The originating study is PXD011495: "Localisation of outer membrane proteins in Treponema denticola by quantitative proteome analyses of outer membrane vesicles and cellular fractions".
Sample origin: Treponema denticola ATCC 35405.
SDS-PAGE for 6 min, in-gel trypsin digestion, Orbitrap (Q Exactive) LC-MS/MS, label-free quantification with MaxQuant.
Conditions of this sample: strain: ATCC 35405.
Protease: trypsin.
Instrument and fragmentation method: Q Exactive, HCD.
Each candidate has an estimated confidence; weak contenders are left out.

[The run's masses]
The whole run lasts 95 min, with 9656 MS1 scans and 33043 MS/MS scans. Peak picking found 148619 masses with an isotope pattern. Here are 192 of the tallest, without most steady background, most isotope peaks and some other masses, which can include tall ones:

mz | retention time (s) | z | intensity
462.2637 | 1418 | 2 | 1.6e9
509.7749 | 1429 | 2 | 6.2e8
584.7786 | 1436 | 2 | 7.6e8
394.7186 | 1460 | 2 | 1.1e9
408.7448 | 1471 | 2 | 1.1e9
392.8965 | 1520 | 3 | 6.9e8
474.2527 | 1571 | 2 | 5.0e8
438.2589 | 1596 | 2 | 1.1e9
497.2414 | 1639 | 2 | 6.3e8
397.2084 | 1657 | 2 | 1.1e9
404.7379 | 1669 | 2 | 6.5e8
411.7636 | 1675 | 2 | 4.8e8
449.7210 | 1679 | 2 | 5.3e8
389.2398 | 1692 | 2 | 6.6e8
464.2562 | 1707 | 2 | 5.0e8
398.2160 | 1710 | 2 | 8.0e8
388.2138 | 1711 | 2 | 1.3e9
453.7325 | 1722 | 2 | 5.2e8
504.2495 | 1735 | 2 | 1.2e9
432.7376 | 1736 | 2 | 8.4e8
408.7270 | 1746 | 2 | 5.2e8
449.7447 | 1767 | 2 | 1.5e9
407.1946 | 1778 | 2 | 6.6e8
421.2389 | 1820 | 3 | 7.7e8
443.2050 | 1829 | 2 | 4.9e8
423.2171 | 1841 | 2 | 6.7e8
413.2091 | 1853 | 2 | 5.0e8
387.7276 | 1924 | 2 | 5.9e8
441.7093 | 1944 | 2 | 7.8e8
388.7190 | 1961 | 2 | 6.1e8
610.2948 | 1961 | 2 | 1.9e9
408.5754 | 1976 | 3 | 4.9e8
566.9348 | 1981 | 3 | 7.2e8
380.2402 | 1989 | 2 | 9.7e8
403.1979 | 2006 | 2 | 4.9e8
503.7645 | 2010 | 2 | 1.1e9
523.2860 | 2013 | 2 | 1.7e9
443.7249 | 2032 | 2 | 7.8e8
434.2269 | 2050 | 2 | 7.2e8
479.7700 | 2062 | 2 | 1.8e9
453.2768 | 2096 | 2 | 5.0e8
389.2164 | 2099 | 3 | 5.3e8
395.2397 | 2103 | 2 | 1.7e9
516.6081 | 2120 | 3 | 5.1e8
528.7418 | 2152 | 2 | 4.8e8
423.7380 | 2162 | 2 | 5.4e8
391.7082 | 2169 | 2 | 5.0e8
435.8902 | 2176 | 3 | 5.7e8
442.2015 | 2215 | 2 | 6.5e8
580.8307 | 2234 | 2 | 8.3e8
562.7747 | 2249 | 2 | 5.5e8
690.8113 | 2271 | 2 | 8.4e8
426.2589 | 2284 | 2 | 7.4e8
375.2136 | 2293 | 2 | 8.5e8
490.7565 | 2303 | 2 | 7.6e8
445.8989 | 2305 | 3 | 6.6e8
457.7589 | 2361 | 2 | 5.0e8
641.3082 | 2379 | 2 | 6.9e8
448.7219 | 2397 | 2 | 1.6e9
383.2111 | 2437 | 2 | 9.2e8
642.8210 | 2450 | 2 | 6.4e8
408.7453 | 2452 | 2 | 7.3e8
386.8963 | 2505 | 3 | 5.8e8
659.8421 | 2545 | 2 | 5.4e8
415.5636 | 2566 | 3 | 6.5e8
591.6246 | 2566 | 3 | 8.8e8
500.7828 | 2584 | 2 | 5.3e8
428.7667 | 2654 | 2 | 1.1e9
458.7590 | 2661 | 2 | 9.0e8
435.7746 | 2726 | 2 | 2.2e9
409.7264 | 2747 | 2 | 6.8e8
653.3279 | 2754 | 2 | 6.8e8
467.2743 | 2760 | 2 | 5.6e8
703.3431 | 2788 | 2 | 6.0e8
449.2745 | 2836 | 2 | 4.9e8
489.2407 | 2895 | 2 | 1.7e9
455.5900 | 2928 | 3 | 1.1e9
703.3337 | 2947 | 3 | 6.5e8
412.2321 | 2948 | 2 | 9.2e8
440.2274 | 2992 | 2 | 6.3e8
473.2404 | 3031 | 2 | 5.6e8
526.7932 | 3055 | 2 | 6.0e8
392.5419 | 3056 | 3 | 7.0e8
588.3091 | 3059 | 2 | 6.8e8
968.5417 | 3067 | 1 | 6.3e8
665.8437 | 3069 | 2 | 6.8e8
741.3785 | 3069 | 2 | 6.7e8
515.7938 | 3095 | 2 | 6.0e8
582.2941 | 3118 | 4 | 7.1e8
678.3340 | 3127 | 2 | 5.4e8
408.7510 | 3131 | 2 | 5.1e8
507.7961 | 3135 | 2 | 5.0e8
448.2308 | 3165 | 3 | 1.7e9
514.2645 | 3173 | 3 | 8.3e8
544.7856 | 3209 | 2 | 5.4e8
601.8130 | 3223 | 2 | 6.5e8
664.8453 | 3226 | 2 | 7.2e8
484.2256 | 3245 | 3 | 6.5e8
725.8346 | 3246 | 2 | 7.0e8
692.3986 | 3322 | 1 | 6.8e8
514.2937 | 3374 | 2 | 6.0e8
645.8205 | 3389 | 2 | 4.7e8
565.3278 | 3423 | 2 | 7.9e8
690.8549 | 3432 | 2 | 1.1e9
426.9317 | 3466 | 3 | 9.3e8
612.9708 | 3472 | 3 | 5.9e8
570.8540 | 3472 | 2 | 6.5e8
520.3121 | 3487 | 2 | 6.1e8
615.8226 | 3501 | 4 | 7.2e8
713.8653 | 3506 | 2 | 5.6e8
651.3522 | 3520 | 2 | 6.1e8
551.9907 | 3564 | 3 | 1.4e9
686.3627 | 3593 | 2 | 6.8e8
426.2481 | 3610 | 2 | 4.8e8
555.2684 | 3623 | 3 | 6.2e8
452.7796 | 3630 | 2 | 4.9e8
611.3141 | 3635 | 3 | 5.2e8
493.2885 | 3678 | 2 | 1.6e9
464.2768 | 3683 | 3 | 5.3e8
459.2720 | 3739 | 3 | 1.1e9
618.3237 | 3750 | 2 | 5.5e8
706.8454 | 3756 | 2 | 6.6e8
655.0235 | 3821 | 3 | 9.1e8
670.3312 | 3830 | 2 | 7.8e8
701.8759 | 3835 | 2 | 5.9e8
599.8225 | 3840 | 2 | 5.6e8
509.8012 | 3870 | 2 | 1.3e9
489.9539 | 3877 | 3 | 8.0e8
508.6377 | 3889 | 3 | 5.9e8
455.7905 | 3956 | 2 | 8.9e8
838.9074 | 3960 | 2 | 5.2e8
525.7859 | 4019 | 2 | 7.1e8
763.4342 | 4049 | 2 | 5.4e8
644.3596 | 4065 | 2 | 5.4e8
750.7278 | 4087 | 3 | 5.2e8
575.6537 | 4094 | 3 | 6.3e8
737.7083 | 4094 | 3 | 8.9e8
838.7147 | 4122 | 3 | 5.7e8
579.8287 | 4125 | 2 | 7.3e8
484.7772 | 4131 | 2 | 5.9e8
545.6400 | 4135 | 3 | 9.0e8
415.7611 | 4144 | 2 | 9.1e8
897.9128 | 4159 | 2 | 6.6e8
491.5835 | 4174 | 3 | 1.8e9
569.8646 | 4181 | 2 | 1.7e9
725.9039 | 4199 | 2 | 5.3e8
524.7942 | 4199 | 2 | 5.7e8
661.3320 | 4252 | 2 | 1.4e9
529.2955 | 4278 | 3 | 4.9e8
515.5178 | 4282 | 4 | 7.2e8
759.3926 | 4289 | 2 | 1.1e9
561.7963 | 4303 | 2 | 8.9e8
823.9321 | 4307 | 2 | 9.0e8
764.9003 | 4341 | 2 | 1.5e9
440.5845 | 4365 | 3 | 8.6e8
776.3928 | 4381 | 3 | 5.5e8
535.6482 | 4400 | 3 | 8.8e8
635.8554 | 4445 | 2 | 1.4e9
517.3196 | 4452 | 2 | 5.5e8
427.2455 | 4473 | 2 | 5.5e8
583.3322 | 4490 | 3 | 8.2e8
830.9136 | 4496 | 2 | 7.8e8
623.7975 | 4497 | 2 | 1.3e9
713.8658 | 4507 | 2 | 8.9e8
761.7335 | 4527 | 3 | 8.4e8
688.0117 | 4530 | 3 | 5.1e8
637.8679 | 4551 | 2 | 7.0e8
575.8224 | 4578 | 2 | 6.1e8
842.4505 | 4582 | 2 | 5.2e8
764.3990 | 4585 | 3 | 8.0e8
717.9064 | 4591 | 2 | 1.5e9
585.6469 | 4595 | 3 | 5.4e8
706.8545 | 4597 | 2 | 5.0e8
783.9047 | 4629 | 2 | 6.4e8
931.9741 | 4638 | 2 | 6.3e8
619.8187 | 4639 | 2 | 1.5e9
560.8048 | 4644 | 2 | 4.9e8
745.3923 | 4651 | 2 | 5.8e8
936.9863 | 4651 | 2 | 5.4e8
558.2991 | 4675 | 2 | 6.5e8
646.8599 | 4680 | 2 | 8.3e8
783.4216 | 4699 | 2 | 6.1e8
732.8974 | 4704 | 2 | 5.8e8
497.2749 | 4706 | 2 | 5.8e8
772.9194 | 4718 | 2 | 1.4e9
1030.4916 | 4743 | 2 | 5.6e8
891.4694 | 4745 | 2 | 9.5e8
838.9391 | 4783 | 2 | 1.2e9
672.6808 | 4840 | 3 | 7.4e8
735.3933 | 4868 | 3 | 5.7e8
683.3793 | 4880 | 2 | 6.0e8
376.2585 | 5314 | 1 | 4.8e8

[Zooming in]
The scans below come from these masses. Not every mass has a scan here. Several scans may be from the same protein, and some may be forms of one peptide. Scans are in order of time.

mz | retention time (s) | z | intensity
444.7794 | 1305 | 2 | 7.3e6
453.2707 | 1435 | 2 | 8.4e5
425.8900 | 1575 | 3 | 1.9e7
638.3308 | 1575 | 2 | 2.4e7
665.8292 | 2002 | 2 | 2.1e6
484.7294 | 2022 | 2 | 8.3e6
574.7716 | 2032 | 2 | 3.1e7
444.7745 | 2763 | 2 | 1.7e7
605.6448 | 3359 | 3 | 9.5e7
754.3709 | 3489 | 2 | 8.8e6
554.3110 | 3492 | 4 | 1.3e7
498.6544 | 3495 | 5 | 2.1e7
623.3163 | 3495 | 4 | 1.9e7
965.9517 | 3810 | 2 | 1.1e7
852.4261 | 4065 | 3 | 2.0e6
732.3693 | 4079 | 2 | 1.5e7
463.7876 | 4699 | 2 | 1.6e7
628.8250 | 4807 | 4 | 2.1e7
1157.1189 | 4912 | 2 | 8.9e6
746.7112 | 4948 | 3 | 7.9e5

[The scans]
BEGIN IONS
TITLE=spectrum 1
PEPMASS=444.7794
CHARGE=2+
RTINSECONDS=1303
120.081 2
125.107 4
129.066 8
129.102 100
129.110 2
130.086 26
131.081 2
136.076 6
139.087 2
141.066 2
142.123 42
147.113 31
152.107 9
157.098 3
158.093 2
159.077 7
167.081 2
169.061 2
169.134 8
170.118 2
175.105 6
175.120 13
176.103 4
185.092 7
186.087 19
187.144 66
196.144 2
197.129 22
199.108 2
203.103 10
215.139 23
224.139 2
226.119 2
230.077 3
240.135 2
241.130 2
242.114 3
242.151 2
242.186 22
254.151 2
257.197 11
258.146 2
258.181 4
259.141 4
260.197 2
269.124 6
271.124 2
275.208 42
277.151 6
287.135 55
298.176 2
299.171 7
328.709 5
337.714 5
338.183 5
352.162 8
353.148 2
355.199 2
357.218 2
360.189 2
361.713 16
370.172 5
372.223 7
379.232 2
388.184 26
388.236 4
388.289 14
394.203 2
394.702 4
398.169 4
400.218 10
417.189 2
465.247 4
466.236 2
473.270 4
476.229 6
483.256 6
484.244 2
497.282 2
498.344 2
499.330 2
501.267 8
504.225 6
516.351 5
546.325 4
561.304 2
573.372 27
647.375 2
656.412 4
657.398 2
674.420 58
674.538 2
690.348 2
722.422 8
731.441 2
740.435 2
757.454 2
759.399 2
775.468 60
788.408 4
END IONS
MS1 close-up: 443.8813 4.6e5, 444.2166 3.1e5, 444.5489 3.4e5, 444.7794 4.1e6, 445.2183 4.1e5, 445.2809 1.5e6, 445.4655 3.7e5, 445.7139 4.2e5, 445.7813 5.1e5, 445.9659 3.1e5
Peptide matches:
- ITTGQIKK (confident, 99%)
Peaks accounted for: 129.102 y1-H2O, 130.086 y1-NH3, 131.081 internal-TG-CO, 141.066 internal-TG-H2O, 147.113 y1, 158.093 internal-GQ-CO, 159.077 internal-TG, 185.092 internal-TT-H2O, 186.087 internal-GQ, 187.144 a2, 197.129 b2-H2O, 203.103 internal-TT, 215.139 b2, 242.151 internal-QI, 242.186 internal-IK, 257.197 y2-H2O, 258.181 y2-NH3, 269.124 internal-TGQ-H2O, 275.208 y2, 287.135 internal-TGQ, 298.176 b3-H2O, 299.171 internal-GQI, 328.709 y6-H2O^2, 337.714 y6^2, 355.199 b4-H2O, 379.232 y7-H2O^2, 388.184 internal-TTGQ, 388.236 y7^2, 388.289 y3, 400.218 internal-TGQI, 473.270 a5, 483.256 b5-H2O, 484.244 b5-NH3, 498.344 y4-H2O, 501.267 b5, 516.351 y4, 573.372 y5, 656.412 y6-H2O, 657.398 y6-NH3, 674.420 y6, 757.454 y7-H2O, 775.468 y7

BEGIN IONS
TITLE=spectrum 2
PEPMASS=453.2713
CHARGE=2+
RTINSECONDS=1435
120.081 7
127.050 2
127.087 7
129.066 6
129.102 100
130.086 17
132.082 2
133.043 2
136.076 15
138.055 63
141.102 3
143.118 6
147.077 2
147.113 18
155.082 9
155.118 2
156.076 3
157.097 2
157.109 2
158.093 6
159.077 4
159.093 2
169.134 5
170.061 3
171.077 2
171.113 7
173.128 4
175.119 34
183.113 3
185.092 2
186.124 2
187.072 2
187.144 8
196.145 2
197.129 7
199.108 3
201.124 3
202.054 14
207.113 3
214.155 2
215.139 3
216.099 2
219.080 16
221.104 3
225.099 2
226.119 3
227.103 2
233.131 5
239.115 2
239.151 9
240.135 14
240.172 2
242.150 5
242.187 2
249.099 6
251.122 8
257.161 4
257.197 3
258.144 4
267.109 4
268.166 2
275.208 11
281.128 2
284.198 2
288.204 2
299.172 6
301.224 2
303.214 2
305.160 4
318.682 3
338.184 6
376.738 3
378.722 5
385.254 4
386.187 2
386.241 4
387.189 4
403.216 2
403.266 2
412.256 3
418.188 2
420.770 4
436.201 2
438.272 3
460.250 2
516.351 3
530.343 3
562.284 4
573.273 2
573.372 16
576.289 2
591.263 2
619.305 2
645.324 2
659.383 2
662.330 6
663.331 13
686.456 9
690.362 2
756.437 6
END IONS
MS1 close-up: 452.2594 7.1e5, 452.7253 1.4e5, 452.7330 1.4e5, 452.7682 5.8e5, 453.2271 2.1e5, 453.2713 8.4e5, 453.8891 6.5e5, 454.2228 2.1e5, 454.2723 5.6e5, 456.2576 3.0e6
Peptide matches:
- AM[+15.9949]IGLQKK as its M+1 isotope (fairly confident, 90%)
Peaks accounted for: 129.102 y1-H2O, 130.086 y1-NH3, 147.113 y1, 155.082 b2-CH4SO, 219.080 b2, 257.197 y2-H2O, 268.166 b3-CH4SO, 275.208 y2, 385.254 y3-H2O, 386.241 y3-NH3, 403.266 y3, 420.770 prec-CH4SO^2, 438.272 b5-CH4SO, 516.351 y4, 573.372 y5, 686.456 y6

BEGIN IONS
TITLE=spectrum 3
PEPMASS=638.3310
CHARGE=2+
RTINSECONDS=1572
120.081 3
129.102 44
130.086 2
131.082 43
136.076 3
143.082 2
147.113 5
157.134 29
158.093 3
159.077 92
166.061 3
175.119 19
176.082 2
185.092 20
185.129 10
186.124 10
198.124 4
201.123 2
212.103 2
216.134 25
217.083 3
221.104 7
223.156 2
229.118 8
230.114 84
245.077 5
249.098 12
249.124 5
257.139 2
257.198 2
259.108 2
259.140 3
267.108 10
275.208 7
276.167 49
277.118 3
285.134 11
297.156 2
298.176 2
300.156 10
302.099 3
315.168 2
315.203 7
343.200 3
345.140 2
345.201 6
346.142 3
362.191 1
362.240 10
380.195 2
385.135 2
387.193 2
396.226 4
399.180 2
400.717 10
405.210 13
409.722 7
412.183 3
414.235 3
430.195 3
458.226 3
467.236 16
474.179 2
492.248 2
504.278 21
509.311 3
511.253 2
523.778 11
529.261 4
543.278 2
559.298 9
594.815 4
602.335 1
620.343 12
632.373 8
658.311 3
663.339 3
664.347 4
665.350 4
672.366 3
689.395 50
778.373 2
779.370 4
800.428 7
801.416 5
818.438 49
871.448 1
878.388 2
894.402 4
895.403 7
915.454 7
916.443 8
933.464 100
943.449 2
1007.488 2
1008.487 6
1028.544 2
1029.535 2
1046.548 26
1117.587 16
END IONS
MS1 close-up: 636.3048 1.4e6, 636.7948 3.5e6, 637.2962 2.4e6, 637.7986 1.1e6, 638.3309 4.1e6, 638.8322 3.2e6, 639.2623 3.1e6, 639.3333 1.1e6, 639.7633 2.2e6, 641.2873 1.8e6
Peptide matches:
- SAAIDEGKVETR (confident, 99%)
Peaks accounted for: 131.082 a2, 143.082 internal-AA, 157.134 internal-AI-CO, 158.093 y1-NH3, 159.077 b2, 175.119 y1, 185.129 internal-AI, 186.124 internal-GK, 201.123 internal-ID-CO, 212.103 b3-H2O, 217.083 internal-DE-CO, 229.118 internal-ID, 230.114 b3, 245.077 internal-DE, 259.140 y2-NH3, 276.167 y2, 297.156 internal-EGK-H2O, 300.156 internal-AID, 302.099 internal-DEG, 315.168 internal-EGK, 315.203 a4, 343.200 b4, 345.201 y6^2, 400.717 y7-H2O^2, 405.210 y3, 409.722 y7^2, 414.235 internal-EGKV, 430.195 internal-DEGK, 458.226 b5, 467.236 y8^2, 504.278 y4, 523.778 y9^2, 559.298 y10^2, 594.815 y11^2, 632.373 y5, 672.366 y6-NH3, 689.395 y6, 800.428 y7-H2O, 801.416 y7-NH3, 818.438 y7, 871.448 b9, 915.454 y8-H2O, 916.443 y8-NH3, 933.464 y8, 1028.544 y9-H2O, 1046.548 y9, 1117.587 y10

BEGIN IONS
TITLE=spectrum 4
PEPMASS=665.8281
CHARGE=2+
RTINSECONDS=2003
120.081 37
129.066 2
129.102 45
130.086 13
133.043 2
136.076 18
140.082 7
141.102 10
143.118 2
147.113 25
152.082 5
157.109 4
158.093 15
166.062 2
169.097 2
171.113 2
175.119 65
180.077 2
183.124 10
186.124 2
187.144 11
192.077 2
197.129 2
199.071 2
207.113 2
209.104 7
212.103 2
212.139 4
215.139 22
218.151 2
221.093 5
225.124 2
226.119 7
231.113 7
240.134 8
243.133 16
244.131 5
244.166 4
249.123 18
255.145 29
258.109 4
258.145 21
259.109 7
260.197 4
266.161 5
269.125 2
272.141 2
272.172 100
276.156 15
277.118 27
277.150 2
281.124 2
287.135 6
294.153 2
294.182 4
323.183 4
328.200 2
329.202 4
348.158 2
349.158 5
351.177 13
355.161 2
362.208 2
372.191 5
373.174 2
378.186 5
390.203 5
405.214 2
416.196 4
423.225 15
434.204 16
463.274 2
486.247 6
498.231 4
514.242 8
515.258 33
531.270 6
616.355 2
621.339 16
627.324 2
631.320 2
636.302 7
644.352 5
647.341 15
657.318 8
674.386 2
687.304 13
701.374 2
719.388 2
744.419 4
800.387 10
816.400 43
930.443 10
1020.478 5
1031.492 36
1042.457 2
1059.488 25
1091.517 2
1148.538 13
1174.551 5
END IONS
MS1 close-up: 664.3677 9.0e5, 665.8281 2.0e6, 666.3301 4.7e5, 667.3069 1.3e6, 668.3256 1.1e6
Peptide matches:
- [+26.0157]-RGAGYLGDNEPR (fairly confident, 85%)
- none of these (doubtful, 15%)
Peaks accounted for: 129.066 internal-GA, 136.076 immonium Y, 143.118 internal-LG-CO, 157.109 y1-H2O, 158.093 y1-NH3, 171.113 internal-LG, 175.119 y1, 183.124 b1, 221.093 internal-GY, 255.145 y2-NH3, 272.172 y2, 294.153 b3-NH3, 351.177 b4-NH3, 405.214 internal-AGYL, 498.231 y4-NH3, 514.242 b5-NH3, 515.258 y4, 531.270 b5, 616.355 a6, 627.324 b6-NH3, 644.352 b6, 657.318 prec-NH3^2, 687.304 y6, 701.374 b7, 800.387 y7, 816.400 b8, 930.443 b9, 1020.478 y9, 1031.492 a10, 1042.457 b10-NH3, 1059.488 b10, 1091.517 y10, 1148.538 y11

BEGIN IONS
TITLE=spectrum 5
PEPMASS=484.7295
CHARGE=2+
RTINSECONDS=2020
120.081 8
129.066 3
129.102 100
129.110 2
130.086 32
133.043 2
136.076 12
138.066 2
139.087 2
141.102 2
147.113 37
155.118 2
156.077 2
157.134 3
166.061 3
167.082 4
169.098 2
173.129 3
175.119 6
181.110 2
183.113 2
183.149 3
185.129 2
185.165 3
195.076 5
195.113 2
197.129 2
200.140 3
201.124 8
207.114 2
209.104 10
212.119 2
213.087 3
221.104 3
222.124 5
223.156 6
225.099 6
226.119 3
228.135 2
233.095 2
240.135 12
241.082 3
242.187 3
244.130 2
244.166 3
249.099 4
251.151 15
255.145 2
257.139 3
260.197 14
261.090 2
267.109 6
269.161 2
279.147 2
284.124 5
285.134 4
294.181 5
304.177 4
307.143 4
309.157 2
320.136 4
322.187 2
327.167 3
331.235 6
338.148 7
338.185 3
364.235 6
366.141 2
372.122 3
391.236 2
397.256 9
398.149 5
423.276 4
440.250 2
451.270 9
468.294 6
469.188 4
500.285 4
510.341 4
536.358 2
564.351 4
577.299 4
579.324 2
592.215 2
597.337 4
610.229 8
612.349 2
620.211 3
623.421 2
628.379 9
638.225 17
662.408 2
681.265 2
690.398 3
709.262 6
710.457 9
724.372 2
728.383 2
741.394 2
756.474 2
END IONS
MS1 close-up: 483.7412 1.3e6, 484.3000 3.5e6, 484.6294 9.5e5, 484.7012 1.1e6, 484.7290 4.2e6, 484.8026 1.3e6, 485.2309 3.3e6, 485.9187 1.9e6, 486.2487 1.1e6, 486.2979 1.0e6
Peptide matches: unknown

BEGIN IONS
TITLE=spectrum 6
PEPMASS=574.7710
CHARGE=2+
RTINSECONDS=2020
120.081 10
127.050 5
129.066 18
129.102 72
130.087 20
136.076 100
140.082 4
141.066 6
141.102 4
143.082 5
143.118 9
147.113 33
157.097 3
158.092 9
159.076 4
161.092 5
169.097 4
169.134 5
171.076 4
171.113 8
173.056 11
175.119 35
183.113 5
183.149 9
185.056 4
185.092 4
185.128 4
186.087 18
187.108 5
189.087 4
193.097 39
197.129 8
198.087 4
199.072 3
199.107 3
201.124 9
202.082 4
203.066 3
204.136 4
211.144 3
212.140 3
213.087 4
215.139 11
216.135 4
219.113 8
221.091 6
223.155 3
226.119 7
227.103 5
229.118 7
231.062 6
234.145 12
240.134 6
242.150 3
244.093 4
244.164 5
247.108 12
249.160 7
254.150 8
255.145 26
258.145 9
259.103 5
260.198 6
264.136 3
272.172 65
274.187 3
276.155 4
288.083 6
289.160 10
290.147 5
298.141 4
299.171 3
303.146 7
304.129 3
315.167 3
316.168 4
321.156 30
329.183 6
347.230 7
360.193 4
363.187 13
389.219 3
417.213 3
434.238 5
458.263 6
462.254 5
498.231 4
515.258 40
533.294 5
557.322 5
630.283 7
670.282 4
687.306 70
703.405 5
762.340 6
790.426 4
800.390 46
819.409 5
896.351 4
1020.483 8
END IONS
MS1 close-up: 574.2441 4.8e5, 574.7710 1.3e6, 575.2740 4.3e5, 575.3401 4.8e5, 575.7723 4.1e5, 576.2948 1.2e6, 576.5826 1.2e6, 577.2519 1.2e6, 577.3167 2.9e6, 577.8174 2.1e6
Compared with scan 4, this peptide measures about 182.11 Da lighter. The peaks in common include that scan's y1, y2, y4, y6, y7 and y9.
Peptide matches:
- GAGYLGDNEPR (confident, 99%)
Peaks accounted for: 129.066 b2, 136.076 immonium Y, 143.118 internal-LG-CO, 158.092 a3, 171.113 internal-LG, 173.056 internal-GD, 175.119 y1, 186.087 b3, 193.097 internal-GY-CO, 199.107 internal-EP-CO, 221.091 internal-GY, 227.103 internal-EP, 244.093 internal-NE, 255.145 y2-NH3, 272.172 y2, 498.231 y4-NH3, 515.258 y4, 630.283 y5, 670.282 y6-NH3, 687.306 y6, 800.390 y7, 1020.483 y9

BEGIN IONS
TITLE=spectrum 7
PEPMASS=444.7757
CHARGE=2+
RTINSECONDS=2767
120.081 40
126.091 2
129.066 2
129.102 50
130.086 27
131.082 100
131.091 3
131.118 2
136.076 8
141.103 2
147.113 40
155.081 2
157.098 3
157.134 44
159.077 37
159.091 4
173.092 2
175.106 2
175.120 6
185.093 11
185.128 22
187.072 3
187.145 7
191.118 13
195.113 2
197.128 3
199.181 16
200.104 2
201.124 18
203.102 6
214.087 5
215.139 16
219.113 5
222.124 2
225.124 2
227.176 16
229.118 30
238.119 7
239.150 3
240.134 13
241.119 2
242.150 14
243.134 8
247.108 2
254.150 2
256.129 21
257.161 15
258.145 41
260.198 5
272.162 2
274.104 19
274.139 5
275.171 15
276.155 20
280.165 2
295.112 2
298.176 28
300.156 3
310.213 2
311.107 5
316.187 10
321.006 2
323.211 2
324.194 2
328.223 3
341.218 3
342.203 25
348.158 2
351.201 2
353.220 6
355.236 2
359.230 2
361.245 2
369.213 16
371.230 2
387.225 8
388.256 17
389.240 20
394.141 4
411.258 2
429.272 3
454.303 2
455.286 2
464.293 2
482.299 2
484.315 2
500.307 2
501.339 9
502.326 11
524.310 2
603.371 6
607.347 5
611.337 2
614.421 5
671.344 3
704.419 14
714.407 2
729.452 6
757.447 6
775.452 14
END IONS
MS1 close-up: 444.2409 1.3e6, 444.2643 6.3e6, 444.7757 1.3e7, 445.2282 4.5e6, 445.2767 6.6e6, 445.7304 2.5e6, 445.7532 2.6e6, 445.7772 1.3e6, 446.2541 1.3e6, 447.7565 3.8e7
Peptide matches:
- IATTLLEK (confident, 99%)
Peaks accounted for: 129.102 y1-H2O, 130.086 y1-NH3, 131.091 y1-NH3 isotope, 147.113 y1, 157.134 a2, 185.128 b2, 256.129 internal-ATT-H2O, 258.145 y2-H2O, 274.139 internal-ATT, 276.155 y2, 298.176 internal-TTL-H2O, 310.213 internal-TLL-H2O, 316.187 internal-TTL, 328.223 internal-TLL, 359.230 a4, 369.213 b4-H2O, 371.230 y3-H2O, 387.225 b4, 389.240 y3, 429.272 internal-TTLL, 482.299 b5-H2O, 484.315 y4-H2O, 500.307 b5, 502.326 y4, 603.371 y5, 704.419 y6, 757.447 y7-H2O, 775.452 y7

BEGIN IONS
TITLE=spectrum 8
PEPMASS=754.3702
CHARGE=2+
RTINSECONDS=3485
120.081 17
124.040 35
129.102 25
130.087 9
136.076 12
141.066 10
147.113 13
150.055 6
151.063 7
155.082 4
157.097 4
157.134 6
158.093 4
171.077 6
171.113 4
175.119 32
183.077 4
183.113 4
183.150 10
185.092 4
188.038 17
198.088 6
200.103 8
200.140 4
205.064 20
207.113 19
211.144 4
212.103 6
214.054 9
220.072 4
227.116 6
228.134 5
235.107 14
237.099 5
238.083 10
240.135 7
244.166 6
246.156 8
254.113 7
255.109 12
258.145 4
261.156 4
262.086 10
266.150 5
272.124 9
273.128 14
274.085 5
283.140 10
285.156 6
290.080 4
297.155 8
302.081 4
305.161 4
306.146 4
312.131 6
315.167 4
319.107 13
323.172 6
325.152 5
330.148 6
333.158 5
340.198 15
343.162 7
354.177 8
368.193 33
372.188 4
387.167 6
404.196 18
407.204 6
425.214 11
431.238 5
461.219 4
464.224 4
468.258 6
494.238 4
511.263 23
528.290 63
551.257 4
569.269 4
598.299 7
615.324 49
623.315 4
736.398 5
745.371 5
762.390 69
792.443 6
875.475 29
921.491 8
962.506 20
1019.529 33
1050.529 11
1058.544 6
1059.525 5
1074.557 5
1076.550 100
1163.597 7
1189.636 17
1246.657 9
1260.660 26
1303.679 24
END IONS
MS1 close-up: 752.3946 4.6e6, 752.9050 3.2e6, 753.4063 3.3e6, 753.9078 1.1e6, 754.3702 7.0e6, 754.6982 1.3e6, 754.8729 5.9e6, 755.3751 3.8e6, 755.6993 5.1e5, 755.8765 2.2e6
Peptide matches:
- GM[+15.9949]GGLGGSIFSPGQAR (confident, 99%)
Peaks accounted for: 120.081 immonium F, 141.066 b2-CH4SO, 155.082 internal-PG, 157.097 internal-SP-CO, 158.093 y1-NH3, 171.113 internal-GL, 175.119 y1, 185.092 internal-SP, 198.088 b3-CH4SO, 200.103 internal-QA, 205.064 b2, 207.113 internal-FS-CO, 228.134 internal-GGL, 235.107 internal-FS, 240.135 internal-GSI-H2O, 246.156 y2, 255.109 b4-CH4SO, 258.145 internal-GSI, 262.086 b3, 283.140 internal-PGQ, 285.156 internal-GGLG, 315.167 internal-LGGS, 319.107 b4, 354.177 internal-PGQA, 368.193 b5-CH4SO, 425.214 b6-CH4SO, 431.238 y4, 511.263 y5-NH3, 528.290 y5, 569.269 b8-CH4SO, 598.299 y6-NH3, 615.324 y6, 745.371 prec-H2O^2, 762.390 y7, 875.475 y8, 962.506 y9, 1019.529 y10, 1058.544 y11-H2O, 1059.525 y11-NH3, 1076.550 y11, 1189.636 y12, 1246.657 y13, 1303.679 y14

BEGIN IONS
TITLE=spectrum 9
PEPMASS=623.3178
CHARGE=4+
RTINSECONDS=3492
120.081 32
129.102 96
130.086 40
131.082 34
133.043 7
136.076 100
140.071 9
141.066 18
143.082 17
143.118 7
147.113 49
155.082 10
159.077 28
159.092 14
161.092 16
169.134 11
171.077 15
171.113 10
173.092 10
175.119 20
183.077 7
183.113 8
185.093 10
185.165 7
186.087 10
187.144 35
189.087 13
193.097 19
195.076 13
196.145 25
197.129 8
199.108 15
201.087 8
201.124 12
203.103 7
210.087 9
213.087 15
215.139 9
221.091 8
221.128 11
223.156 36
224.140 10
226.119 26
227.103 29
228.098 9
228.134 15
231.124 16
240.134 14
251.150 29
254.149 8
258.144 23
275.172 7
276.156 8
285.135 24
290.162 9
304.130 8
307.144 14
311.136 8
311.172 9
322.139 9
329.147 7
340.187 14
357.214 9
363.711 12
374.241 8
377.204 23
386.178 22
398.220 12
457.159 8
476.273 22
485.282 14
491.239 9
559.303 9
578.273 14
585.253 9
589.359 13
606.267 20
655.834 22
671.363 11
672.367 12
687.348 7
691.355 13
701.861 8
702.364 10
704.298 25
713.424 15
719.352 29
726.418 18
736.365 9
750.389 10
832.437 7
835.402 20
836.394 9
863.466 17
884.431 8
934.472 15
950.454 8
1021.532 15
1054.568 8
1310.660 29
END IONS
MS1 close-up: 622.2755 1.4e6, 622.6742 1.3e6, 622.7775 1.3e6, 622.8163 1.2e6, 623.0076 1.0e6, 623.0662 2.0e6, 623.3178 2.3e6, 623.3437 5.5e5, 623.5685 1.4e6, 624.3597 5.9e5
Peptide matches:
- GTSTLGYTFHIPEDDKHIVTEK as its M+2 isotope (fairly confident, 90%)
Peaks accounted for: 120.081 immonium F, 129.102 y1-H2O, 130.086 y1-NH3, 131.082 a2, 136.076 immonium Y, 141.066 b2-H2O, 147.113 y1, 159.077 b2, 228.098 b3-H2O, 258.144 y2-H2O, 276.156 y2, 304.130 internal-GYT-H2O, 322.139 internal-GYT, 329.147 b4-H2O, 340.187 internal-IPE, 363.711 y6^2, 377.204 y3, 398.220 internal-FHI, 457.159 internal-PEDD, 476.273 y4, 585.253 internal-PEDDK, 589.359 y5, 655.834 y11^2, 726.418 y6, 950.454 b17^2, 1310.660 y11

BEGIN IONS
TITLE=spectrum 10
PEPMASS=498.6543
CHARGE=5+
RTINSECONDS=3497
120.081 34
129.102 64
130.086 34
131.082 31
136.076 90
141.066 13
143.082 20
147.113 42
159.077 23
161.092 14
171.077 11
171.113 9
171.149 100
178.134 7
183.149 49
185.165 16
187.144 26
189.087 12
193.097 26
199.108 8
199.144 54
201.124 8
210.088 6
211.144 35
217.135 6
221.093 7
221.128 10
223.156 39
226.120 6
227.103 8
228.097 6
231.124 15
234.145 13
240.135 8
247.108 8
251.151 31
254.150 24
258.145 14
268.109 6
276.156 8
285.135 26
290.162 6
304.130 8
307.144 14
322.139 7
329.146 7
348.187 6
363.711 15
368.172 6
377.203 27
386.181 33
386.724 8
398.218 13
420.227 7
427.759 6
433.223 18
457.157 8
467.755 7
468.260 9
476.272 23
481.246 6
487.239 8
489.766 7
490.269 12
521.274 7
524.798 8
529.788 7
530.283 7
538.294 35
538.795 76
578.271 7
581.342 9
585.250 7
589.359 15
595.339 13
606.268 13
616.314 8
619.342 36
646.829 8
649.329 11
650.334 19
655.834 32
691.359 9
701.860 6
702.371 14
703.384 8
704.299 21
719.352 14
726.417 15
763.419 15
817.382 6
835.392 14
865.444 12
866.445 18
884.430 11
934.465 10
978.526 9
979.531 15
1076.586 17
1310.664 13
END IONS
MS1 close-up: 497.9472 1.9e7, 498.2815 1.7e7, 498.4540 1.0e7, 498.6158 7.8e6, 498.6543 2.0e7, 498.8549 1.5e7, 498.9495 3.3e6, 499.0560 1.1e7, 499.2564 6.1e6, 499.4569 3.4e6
Peptide matches:
- GTSTLGYTFHIPEDDKHIVTEK as its M+1 isotope (fairly confident, 90%)
Peaks accounted for: 120.081 immonium F, 129.102 y1-H2O, 130.086 y1-NH3, 131.082 a2, 136.076 immonium Y, 141.066 b2-H2O, 147.113 y1, 159.077 b2, 228.097 b3-H2O, 258.145 y2-H2O, 276.156 y2, 304.130 internal-GYT-H2O, 322.139 internal-GYT, 329.146 b4-H2O, 363.711 y6^2, 368.172 internal-TFH-H2O, 377.203 y3, 386.181 internal-TFH, 398.218 internal-FHI, 427.759 y7^2, 457.157 internal-PEDD, 476.272 y4, 585.250 internal-PEDDK, 589.359 y5, 646.829 y11-H2O^2, 655.834 y11^2, 726.417 y6, 1310.664 y11

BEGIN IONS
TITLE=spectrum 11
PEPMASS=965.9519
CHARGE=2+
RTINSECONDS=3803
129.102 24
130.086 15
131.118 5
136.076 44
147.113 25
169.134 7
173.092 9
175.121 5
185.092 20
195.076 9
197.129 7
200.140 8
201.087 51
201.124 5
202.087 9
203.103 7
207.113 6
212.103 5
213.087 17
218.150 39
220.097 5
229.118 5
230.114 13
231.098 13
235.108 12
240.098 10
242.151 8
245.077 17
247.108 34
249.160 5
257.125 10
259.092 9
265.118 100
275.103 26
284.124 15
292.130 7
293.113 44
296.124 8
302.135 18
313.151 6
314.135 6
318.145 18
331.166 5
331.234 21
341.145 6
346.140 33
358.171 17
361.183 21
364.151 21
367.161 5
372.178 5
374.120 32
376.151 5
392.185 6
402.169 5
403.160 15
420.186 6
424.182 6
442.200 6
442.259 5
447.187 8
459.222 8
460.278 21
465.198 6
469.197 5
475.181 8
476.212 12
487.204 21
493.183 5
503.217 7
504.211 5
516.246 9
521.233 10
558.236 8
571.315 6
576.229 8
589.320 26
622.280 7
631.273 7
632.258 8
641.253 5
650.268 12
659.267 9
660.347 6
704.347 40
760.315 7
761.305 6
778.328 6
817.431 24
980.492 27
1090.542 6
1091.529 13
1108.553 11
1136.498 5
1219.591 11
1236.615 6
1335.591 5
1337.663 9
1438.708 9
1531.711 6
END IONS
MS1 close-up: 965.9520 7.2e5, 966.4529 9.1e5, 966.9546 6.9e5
Peptide matches:
- EYAETTQQYIDEEIAK (confident, 99%)
Peaks accounted for: 129.102 y1-H2O, 130.086 y1-NH3, 136.076 immonium Y, 147.113 y1, 173.092 internal-AE-CO, 185.092 internal-TT-H2O, 200.140 y2-H2O, 201.087 internal-AE, 201.124 y2-NH3, 203.103 internal-TT, 207.113 internal-YA-CO, 212.103 internal-TQ-H2O, 213.087 internal-ET-H2O, 218.150 y2, 229.118 internal-ID, 230.114 internal-TQ, 231.098 internal-ET, 235.108 internal-YA, 245.077 internal-DE, 257.125 internal-QQ, 259.092 internal-EE, 265.118 a2, 275.103 b2-H2O, 284.124 internal-AET-H2O, 292.130 internal-QY, 293.113 b2, 302.135 internal-AET, 331.234 y3, 346.140 b3-H2O, 358.171 internal-TQQ, 364.151 b3, 372.178 internal-EEI, 374.120 internal-DEE, 392.185 internal-YID, 420.186 internal-QQY, 459.222 internal-TTQQ, 460.278 y4, 465.198 internal-YAET, 475.181 b4-H2O, 487.204 internal-IDEE, 521.233 internal-TQQY, 576.229 b5-H2O, 589.320 y5, 704.347 y6, 817.431 y7, 980.492 y8, 1090.542 y9-H2O, 1091.529 y9-NH3, 1108.553 y9, 1219.591 y10-NH3, 1236.615 y10, 1337.663 y11, 1438.708 y12

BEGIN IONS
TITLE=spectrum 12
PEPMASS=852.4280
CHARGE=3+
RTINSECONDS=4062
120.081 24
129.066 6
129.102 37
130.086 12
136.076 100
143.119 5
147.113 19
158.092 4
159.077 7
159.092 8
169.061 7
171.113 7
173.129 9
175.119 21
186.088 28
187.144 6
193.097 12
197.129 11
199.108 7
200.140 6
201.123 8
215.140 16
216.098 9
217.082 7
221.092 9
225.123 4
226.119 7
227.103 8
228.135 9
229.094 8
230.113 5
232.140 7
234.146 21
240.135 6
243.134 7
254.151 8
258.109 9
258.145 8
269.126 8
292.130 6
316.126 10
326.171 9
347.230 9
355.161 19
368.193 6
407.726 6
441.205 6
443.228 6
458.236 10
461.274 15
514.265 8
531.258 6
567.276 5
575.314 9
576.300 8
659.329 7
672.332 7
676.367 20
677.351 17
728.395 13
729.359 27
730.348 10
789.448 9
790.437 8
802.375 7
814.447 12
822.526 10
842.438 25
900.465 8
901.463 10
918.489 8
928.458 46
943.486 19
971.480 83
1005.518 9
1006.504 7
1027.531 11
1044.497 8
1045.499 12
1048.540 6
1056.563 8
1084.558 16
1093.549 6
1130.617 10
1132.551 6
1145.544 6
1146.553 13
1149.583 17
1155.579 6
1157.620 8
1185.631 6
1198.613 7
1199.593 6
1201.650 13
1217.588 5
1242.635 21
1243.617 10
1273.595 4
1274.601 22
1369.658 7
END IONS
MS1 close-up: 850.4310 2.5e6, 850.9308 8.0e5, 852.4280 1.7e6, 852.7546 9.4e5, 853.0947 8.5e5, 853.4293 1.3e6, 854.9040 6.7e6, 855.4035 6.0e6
Peptide matches: not identified

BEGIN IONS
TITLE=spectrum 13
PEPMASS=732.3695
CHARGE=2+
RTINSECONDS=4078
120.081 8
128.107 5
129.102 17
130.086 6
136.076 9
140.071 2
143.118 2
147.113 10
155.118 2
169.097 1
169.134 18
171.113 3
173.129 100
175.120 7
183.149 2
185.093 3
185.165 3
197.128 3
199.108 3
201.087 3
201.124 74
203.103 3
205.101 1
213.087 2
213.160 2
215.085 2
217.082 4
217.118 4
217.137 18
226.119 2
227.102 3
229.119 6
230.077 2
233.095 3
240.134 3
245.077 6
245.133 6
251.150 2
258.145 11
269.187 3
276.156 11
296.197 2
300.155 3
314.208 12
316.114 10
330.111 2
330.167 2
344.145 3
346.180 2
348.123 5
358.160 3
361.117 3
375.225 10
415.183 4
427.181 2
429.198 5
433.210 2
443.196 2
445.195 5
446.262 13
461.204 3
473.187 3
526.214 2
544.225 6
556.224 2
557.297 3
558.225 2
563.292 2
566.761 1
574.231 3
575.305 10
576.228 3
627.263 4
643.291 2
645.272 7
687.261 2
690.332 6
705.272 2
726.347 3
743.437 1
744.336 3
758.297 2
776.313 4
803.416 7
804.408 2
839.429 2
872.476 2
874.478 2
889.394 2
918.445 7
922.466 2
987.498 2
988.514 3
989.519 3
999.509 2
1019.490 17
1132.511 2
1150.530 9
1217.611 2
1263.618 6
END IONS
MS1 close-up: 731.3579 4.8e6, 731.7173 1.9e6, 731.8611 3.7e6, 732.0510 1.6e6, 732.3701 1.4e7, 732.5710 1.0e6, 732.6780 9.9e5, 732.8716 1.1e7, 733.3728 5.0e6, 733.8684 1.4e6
Peptide matches:
- TVIMTDLDEAVEK (confident, 99%)
Peaks accounted for: 129.102 y1-H2O, 130.086 y1-NH3, 143.118 internal-AV-CO, 147.113 y1, 171.113 internal-AV, 173.129 a2, 185.165 internal-VI-CO, 201.087 internal-EA, 201.124 b2, 205.101 internal-MT-CO, 213.160 internal-VI, 215.085 internal-MT-H2O, 217.082 internal-TD, 217.137 internal-IM-CO, 229.119 internal-DL, 233.095 internal-MT, 245.077 internal-DE, 245.133 internal-IM, 258.145 y2-H2O, 276.156 y2, 296.197 b3-H2O, 300.155 internal-EAV, 314.208 b3, 316.114 internal-DEA, 330.111 internal-MTD-H2O, 330.167 internal-TDL, 344.145 internal-DLD, 346.180 internal-IMT, 348.123 internal-MTD, 358.160 internal-LDE, 375.225 y3, 415.183 internal-DEAV, 429.198 internal-LDEA, 445.195 internal-TDLD, 446.262 y4, 461.204 internal-IMTD, 473.187 internal-DLDE, 557.297 y5-H2O, 566.761 y10-H2O^2, 575.305 y5, 690.332 y6, 803.416 y7, 918.445 y8, 1019.490 y9, 1132.511 y10-H2O, 1150.530 y10, 1263.618 y11

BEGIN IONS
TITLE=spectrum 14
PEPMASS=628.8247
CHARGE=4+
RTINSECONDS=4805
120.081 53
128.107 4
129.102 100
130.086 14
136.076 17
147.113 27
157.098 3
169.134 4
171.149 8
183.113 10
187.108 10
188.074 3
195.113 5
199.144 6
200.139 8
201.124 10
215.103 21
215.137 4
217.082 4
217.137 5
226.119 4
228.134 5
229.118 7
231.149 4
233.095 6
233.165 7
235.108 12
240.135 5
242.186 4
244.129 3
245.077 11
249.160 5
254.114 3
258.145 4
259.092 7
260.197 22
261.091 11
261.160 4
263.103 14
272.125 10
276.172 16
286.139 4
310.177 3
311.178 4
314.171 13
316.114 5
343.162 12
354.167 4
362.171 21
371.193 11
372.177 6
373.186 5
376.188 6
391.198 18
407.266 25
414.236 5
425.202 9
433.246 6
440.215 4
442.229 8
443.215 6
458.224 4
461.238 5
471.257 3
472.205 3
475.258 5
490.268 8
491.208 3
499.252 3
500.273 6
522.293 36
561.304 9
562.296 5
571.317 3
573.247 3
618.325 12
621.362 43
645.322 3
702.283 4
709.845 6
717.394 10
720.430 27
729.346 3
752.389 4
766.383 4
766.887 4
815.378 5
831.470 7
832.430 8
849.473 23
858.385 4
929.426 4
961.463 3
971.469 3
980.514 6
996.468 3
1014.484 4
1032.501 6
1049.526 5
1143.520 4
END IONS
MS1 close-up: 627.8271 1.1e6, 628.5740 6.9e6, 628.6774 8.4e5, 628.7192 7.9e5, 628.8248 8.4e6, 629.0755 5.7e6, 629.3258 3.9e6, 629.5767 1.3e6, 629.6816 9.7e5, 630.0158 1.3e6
Peptide matches:
- FKDVAGVDEAKEELMEVVDFLK as its M+1 isotope (confident, 99%)
Peaks accounted for: 120.081 immonium F, 129.102 y1-H2O, 130.086 y1-NH3, 147.113 y1, 157.098 internal-GV, 171.149 internal-VV-CO, 187.108 internal-DV-CO, 199.144 internal-VV, 200.139 internal-AK, 201.124 internal-EV-CO, 215.103 internal-DV, 217.082 internal-DE-CO, 228.134 internal-VAG, 229.118 internal-EV, 233.095 internal-ME-CO, 233.165 internal-FL-CO, 235.108 internal-DF-CO, 240.135 internal-KE-H2O, 242.186 y2-H2O, 244.129 internal-KD, 245.077 internal-DE, 258.145 internal-KE, 259.092 internal-EE, 260.197 y2, 261.091 internal-ME, 261.160 internal-FL, 263.103 internal-DF, 272.125 internal-GVD, 276.172 b2, 286.139 internal-DVA, 314.171 internal-VVD, 316.114 internal-DEA, 343.162 internal-DVAG, 354.167 internal-EEL-H2O, 362.171 internal-VDF, 372.177 internal-EEL, 373.186 b3-H2O, 376.188 internal-DFL, 391.198 b3, 407.266 y3, 414.236 internal-KDVA, 443.215 internal-EVVD, 458.224 internal-EAKE, 461.238 internal-VVDF, 475.258 internal-VDFL, 490.268 b4, 500.273 internal-KEEL, 522.293 y4, 561.304 b5, 618.325 b6, 621.362 y5, 645.322 b12^2, 709.845 b13^2, 717.394 b7, 720.430 y6, 766.383 b14^2, 766.887 b14^2 isotope, 831.470 y7-H2O, 849.473 y7, 961.463 b9, 980.514 y8, 1014.484 b10-H2O, 1032.501 b10

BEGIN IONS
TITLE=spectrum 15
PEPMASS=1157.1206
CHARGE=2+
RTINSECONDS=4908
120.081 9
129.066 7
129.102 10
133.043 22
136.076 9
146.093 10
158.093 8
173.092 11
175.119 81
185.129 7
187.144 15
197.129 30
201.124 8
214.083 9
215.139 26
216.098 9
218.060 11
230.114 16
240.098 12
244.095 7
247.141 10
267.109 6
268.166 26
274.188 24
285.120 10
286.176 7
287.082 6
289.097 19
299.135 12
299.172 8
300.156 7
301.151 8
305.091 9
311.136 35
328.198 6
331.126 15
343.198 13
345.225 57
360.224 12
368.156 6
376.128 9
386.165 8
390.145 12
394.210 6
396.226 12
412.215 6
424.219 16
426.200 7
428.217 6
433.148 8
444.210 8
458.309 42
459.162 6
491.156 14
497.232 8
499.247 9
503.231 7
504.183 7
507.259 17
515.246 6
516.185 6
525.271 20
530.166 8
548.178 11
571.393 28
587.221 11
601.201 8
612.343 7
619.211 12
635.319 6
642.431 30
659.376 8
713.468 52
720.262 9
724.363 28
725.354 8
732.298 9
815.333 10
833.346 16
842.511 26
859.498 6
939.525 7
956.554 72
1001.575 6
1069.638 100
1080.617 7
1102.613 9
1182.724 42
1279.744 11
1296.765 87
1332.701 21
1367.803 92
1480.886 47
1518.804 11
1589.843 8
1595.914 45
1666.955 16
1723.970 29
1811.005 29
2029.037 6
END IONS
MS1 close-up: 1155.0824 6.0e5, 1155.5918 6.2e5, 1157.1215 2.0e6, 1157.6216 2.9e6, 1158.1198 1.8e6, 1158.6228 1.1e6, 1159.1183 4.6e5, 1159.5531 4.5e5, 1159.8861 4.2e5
Peptide matches:
- ITAGC[+57.0215]SGADLANIINEAALLAVR (confident, 99%)
Peaks accounted for: 129.066 internal-AG, 133.043 immonium C(cam), 158.093 y1-NH3, 173.092 internal-TA, 175.119 y1, 185.129 internal-LA, 187.144 a2, 197.129 b2-H2O, 215.139 b2, 216.098 internal-SGA, 218.060 internal-GC[+57.0215], 230.114 internal-TAG, 244.095 internal-NE, 268.166 b3-H2O, 274.188 y2, 286.176 b3, 287.082 internal-GC[+57.0215]S-H2O, 289.097 internal-AGC[+57.0215], 299.172 internal-LAN, 300.156 internal-ADL, 305.091 internal-GC[+57.0215]S, 328.198 y3-NH3, 331.126 internal-SGAD, 343.198 b4, 345.225 y3, 376.128 internal-AGC[+57.0215]S, 386.165 internal-NEAA, 390.145 internal-TAGC[+57.0215], 428.217 internal-INEA, 458.309 y4, 503.231 b5, 571.393 y5, 642.431 y6, 713.468 y7, 815.333 b9-H2O, 833.346 b9, 842.511 y8, 939.525 y9-NH3, 956.554 y9, 1069.638 y10, 1182.724 y11, 1279.744 y12-NH3, 1296.765 y12, 1367.803 y13, 1480.886 y14, 1595.914 y15, 1666.955 y16, 1723.970 y17, 1811.005 y18

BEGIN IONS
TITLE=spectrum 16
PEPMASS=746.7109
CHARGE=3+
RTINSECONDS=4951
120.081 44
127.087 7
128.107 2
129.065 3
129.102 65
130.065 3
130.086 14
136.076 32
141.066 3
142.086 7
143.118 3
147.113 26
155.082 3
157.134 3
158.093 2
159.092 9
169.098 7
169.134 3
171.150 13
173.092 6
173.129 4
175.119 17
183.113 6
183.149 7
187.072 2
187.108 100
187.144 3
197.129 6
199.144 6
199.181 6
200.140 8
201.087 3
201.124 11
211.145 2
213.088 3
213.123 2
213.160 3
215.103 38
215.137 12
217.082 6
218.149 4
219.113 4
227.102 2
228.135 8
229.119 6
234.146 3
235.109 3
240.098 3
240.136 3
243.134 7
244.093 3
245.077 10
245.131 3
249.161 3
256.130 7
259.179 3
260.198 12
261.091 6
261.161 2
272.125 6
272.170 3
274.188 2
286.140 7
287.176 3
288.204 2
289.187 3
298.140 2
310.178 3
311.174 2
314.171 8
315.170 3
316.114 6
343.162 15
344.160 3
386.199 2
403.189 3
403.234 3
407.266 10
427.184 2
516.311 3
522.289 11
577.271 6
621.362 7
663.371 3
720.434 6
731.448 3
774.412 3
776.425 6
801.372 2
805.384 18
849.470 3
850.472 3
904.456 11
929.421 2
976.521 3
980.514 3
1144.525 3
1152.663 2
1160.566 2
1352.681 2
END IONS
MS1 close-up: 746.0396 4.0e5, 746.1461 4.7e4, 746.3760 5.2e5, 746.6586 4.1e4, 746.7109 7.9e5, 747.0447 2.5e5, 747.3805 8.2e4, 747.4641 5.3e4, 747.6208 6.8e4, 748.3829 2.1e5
Peptide matches:
- DVAGVDEAKEELMEVVDFLK as its M+2 isotope (confident, 99%)
Peaks accounted for: 120.081 immonium F, 129.102 y1-H2O, 130.086 y1-NH3, 147.113 y1, 187.108 a2, 215.103 b2, 228.135 internal-VAG, 260.198 y2, 272.125 internal-GVD, 286.140 b3, 314.171 internal-VVD, 316.114 internal-DEA, 343.162 b4, 407.266 y3, 522.289 y4, 621.362 y5, 720.434 y6, 849.470 y7, 850.472 y7 isotope, 980.514 y8

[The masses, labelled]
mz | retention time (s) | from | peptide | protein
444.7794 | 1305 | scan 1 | ITTGQIKK | ftsH
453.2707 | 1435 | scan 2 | AM[+15.9949]IGLQKK as its M+1 isotope | ftsH
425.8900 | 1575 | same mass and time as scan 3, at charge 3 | SAAIDEGKVETR | ftsH
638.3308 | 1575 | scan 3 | SAAIDEGKVETR | ftsH
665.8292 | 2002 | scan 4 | [+26.0157]-RGAGYLGDNEPR | ftsH
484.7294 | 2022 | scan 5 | no label | -
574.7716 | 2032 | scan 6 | GAGYLGDNEPR | ftsH
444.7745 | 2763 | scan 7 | IATTLLEK | ftsH
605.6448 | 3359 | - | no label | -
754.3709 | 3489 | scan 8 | GM[+15.9949]GGLGGSIFSPGQAR | ftsH
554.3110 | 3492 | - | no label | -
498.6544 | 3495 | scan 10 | GTSTLGYTFHIPEDDKHIVTEK as its M+1 isotope | ftsH
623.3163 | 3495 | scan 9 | GTSTLGYTFHIPEDDKHIVTEK as its M+2 isotope | ftsH
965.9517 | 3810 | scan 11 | EYAETTQQYIDEEIAK | ftsH
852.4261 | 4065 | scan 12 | no label | -
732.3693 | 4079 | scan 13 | TVIMTDLDEAVEK | ftsH
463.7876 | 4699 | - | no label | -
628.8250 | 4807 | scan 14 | FKDVAGVDEAKEELMEVVDFLK as its M+1 isotope | ftsH
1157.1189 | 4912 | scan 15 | ITAGC[+57.0215]SGADLANIINEAALLAVR | ftsH
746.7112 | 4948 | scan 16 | DVAGVDEAKEELMEVVDFLK as its M+2 isotope | ftsH

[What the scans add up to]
- Scans 1, 2, 3, 4, 6, 7, 8, 9, 10, 11, 13, 14, 15 and 16: 13 peptides of ATP-dependent zinc metalloprotease FtsH (ftsH, Q73QH3). These scans cover residues 73-80, 176-225, 404-426, 431-451, 492-513, 572-583, 587-602 and 625-632 of its 658 residues.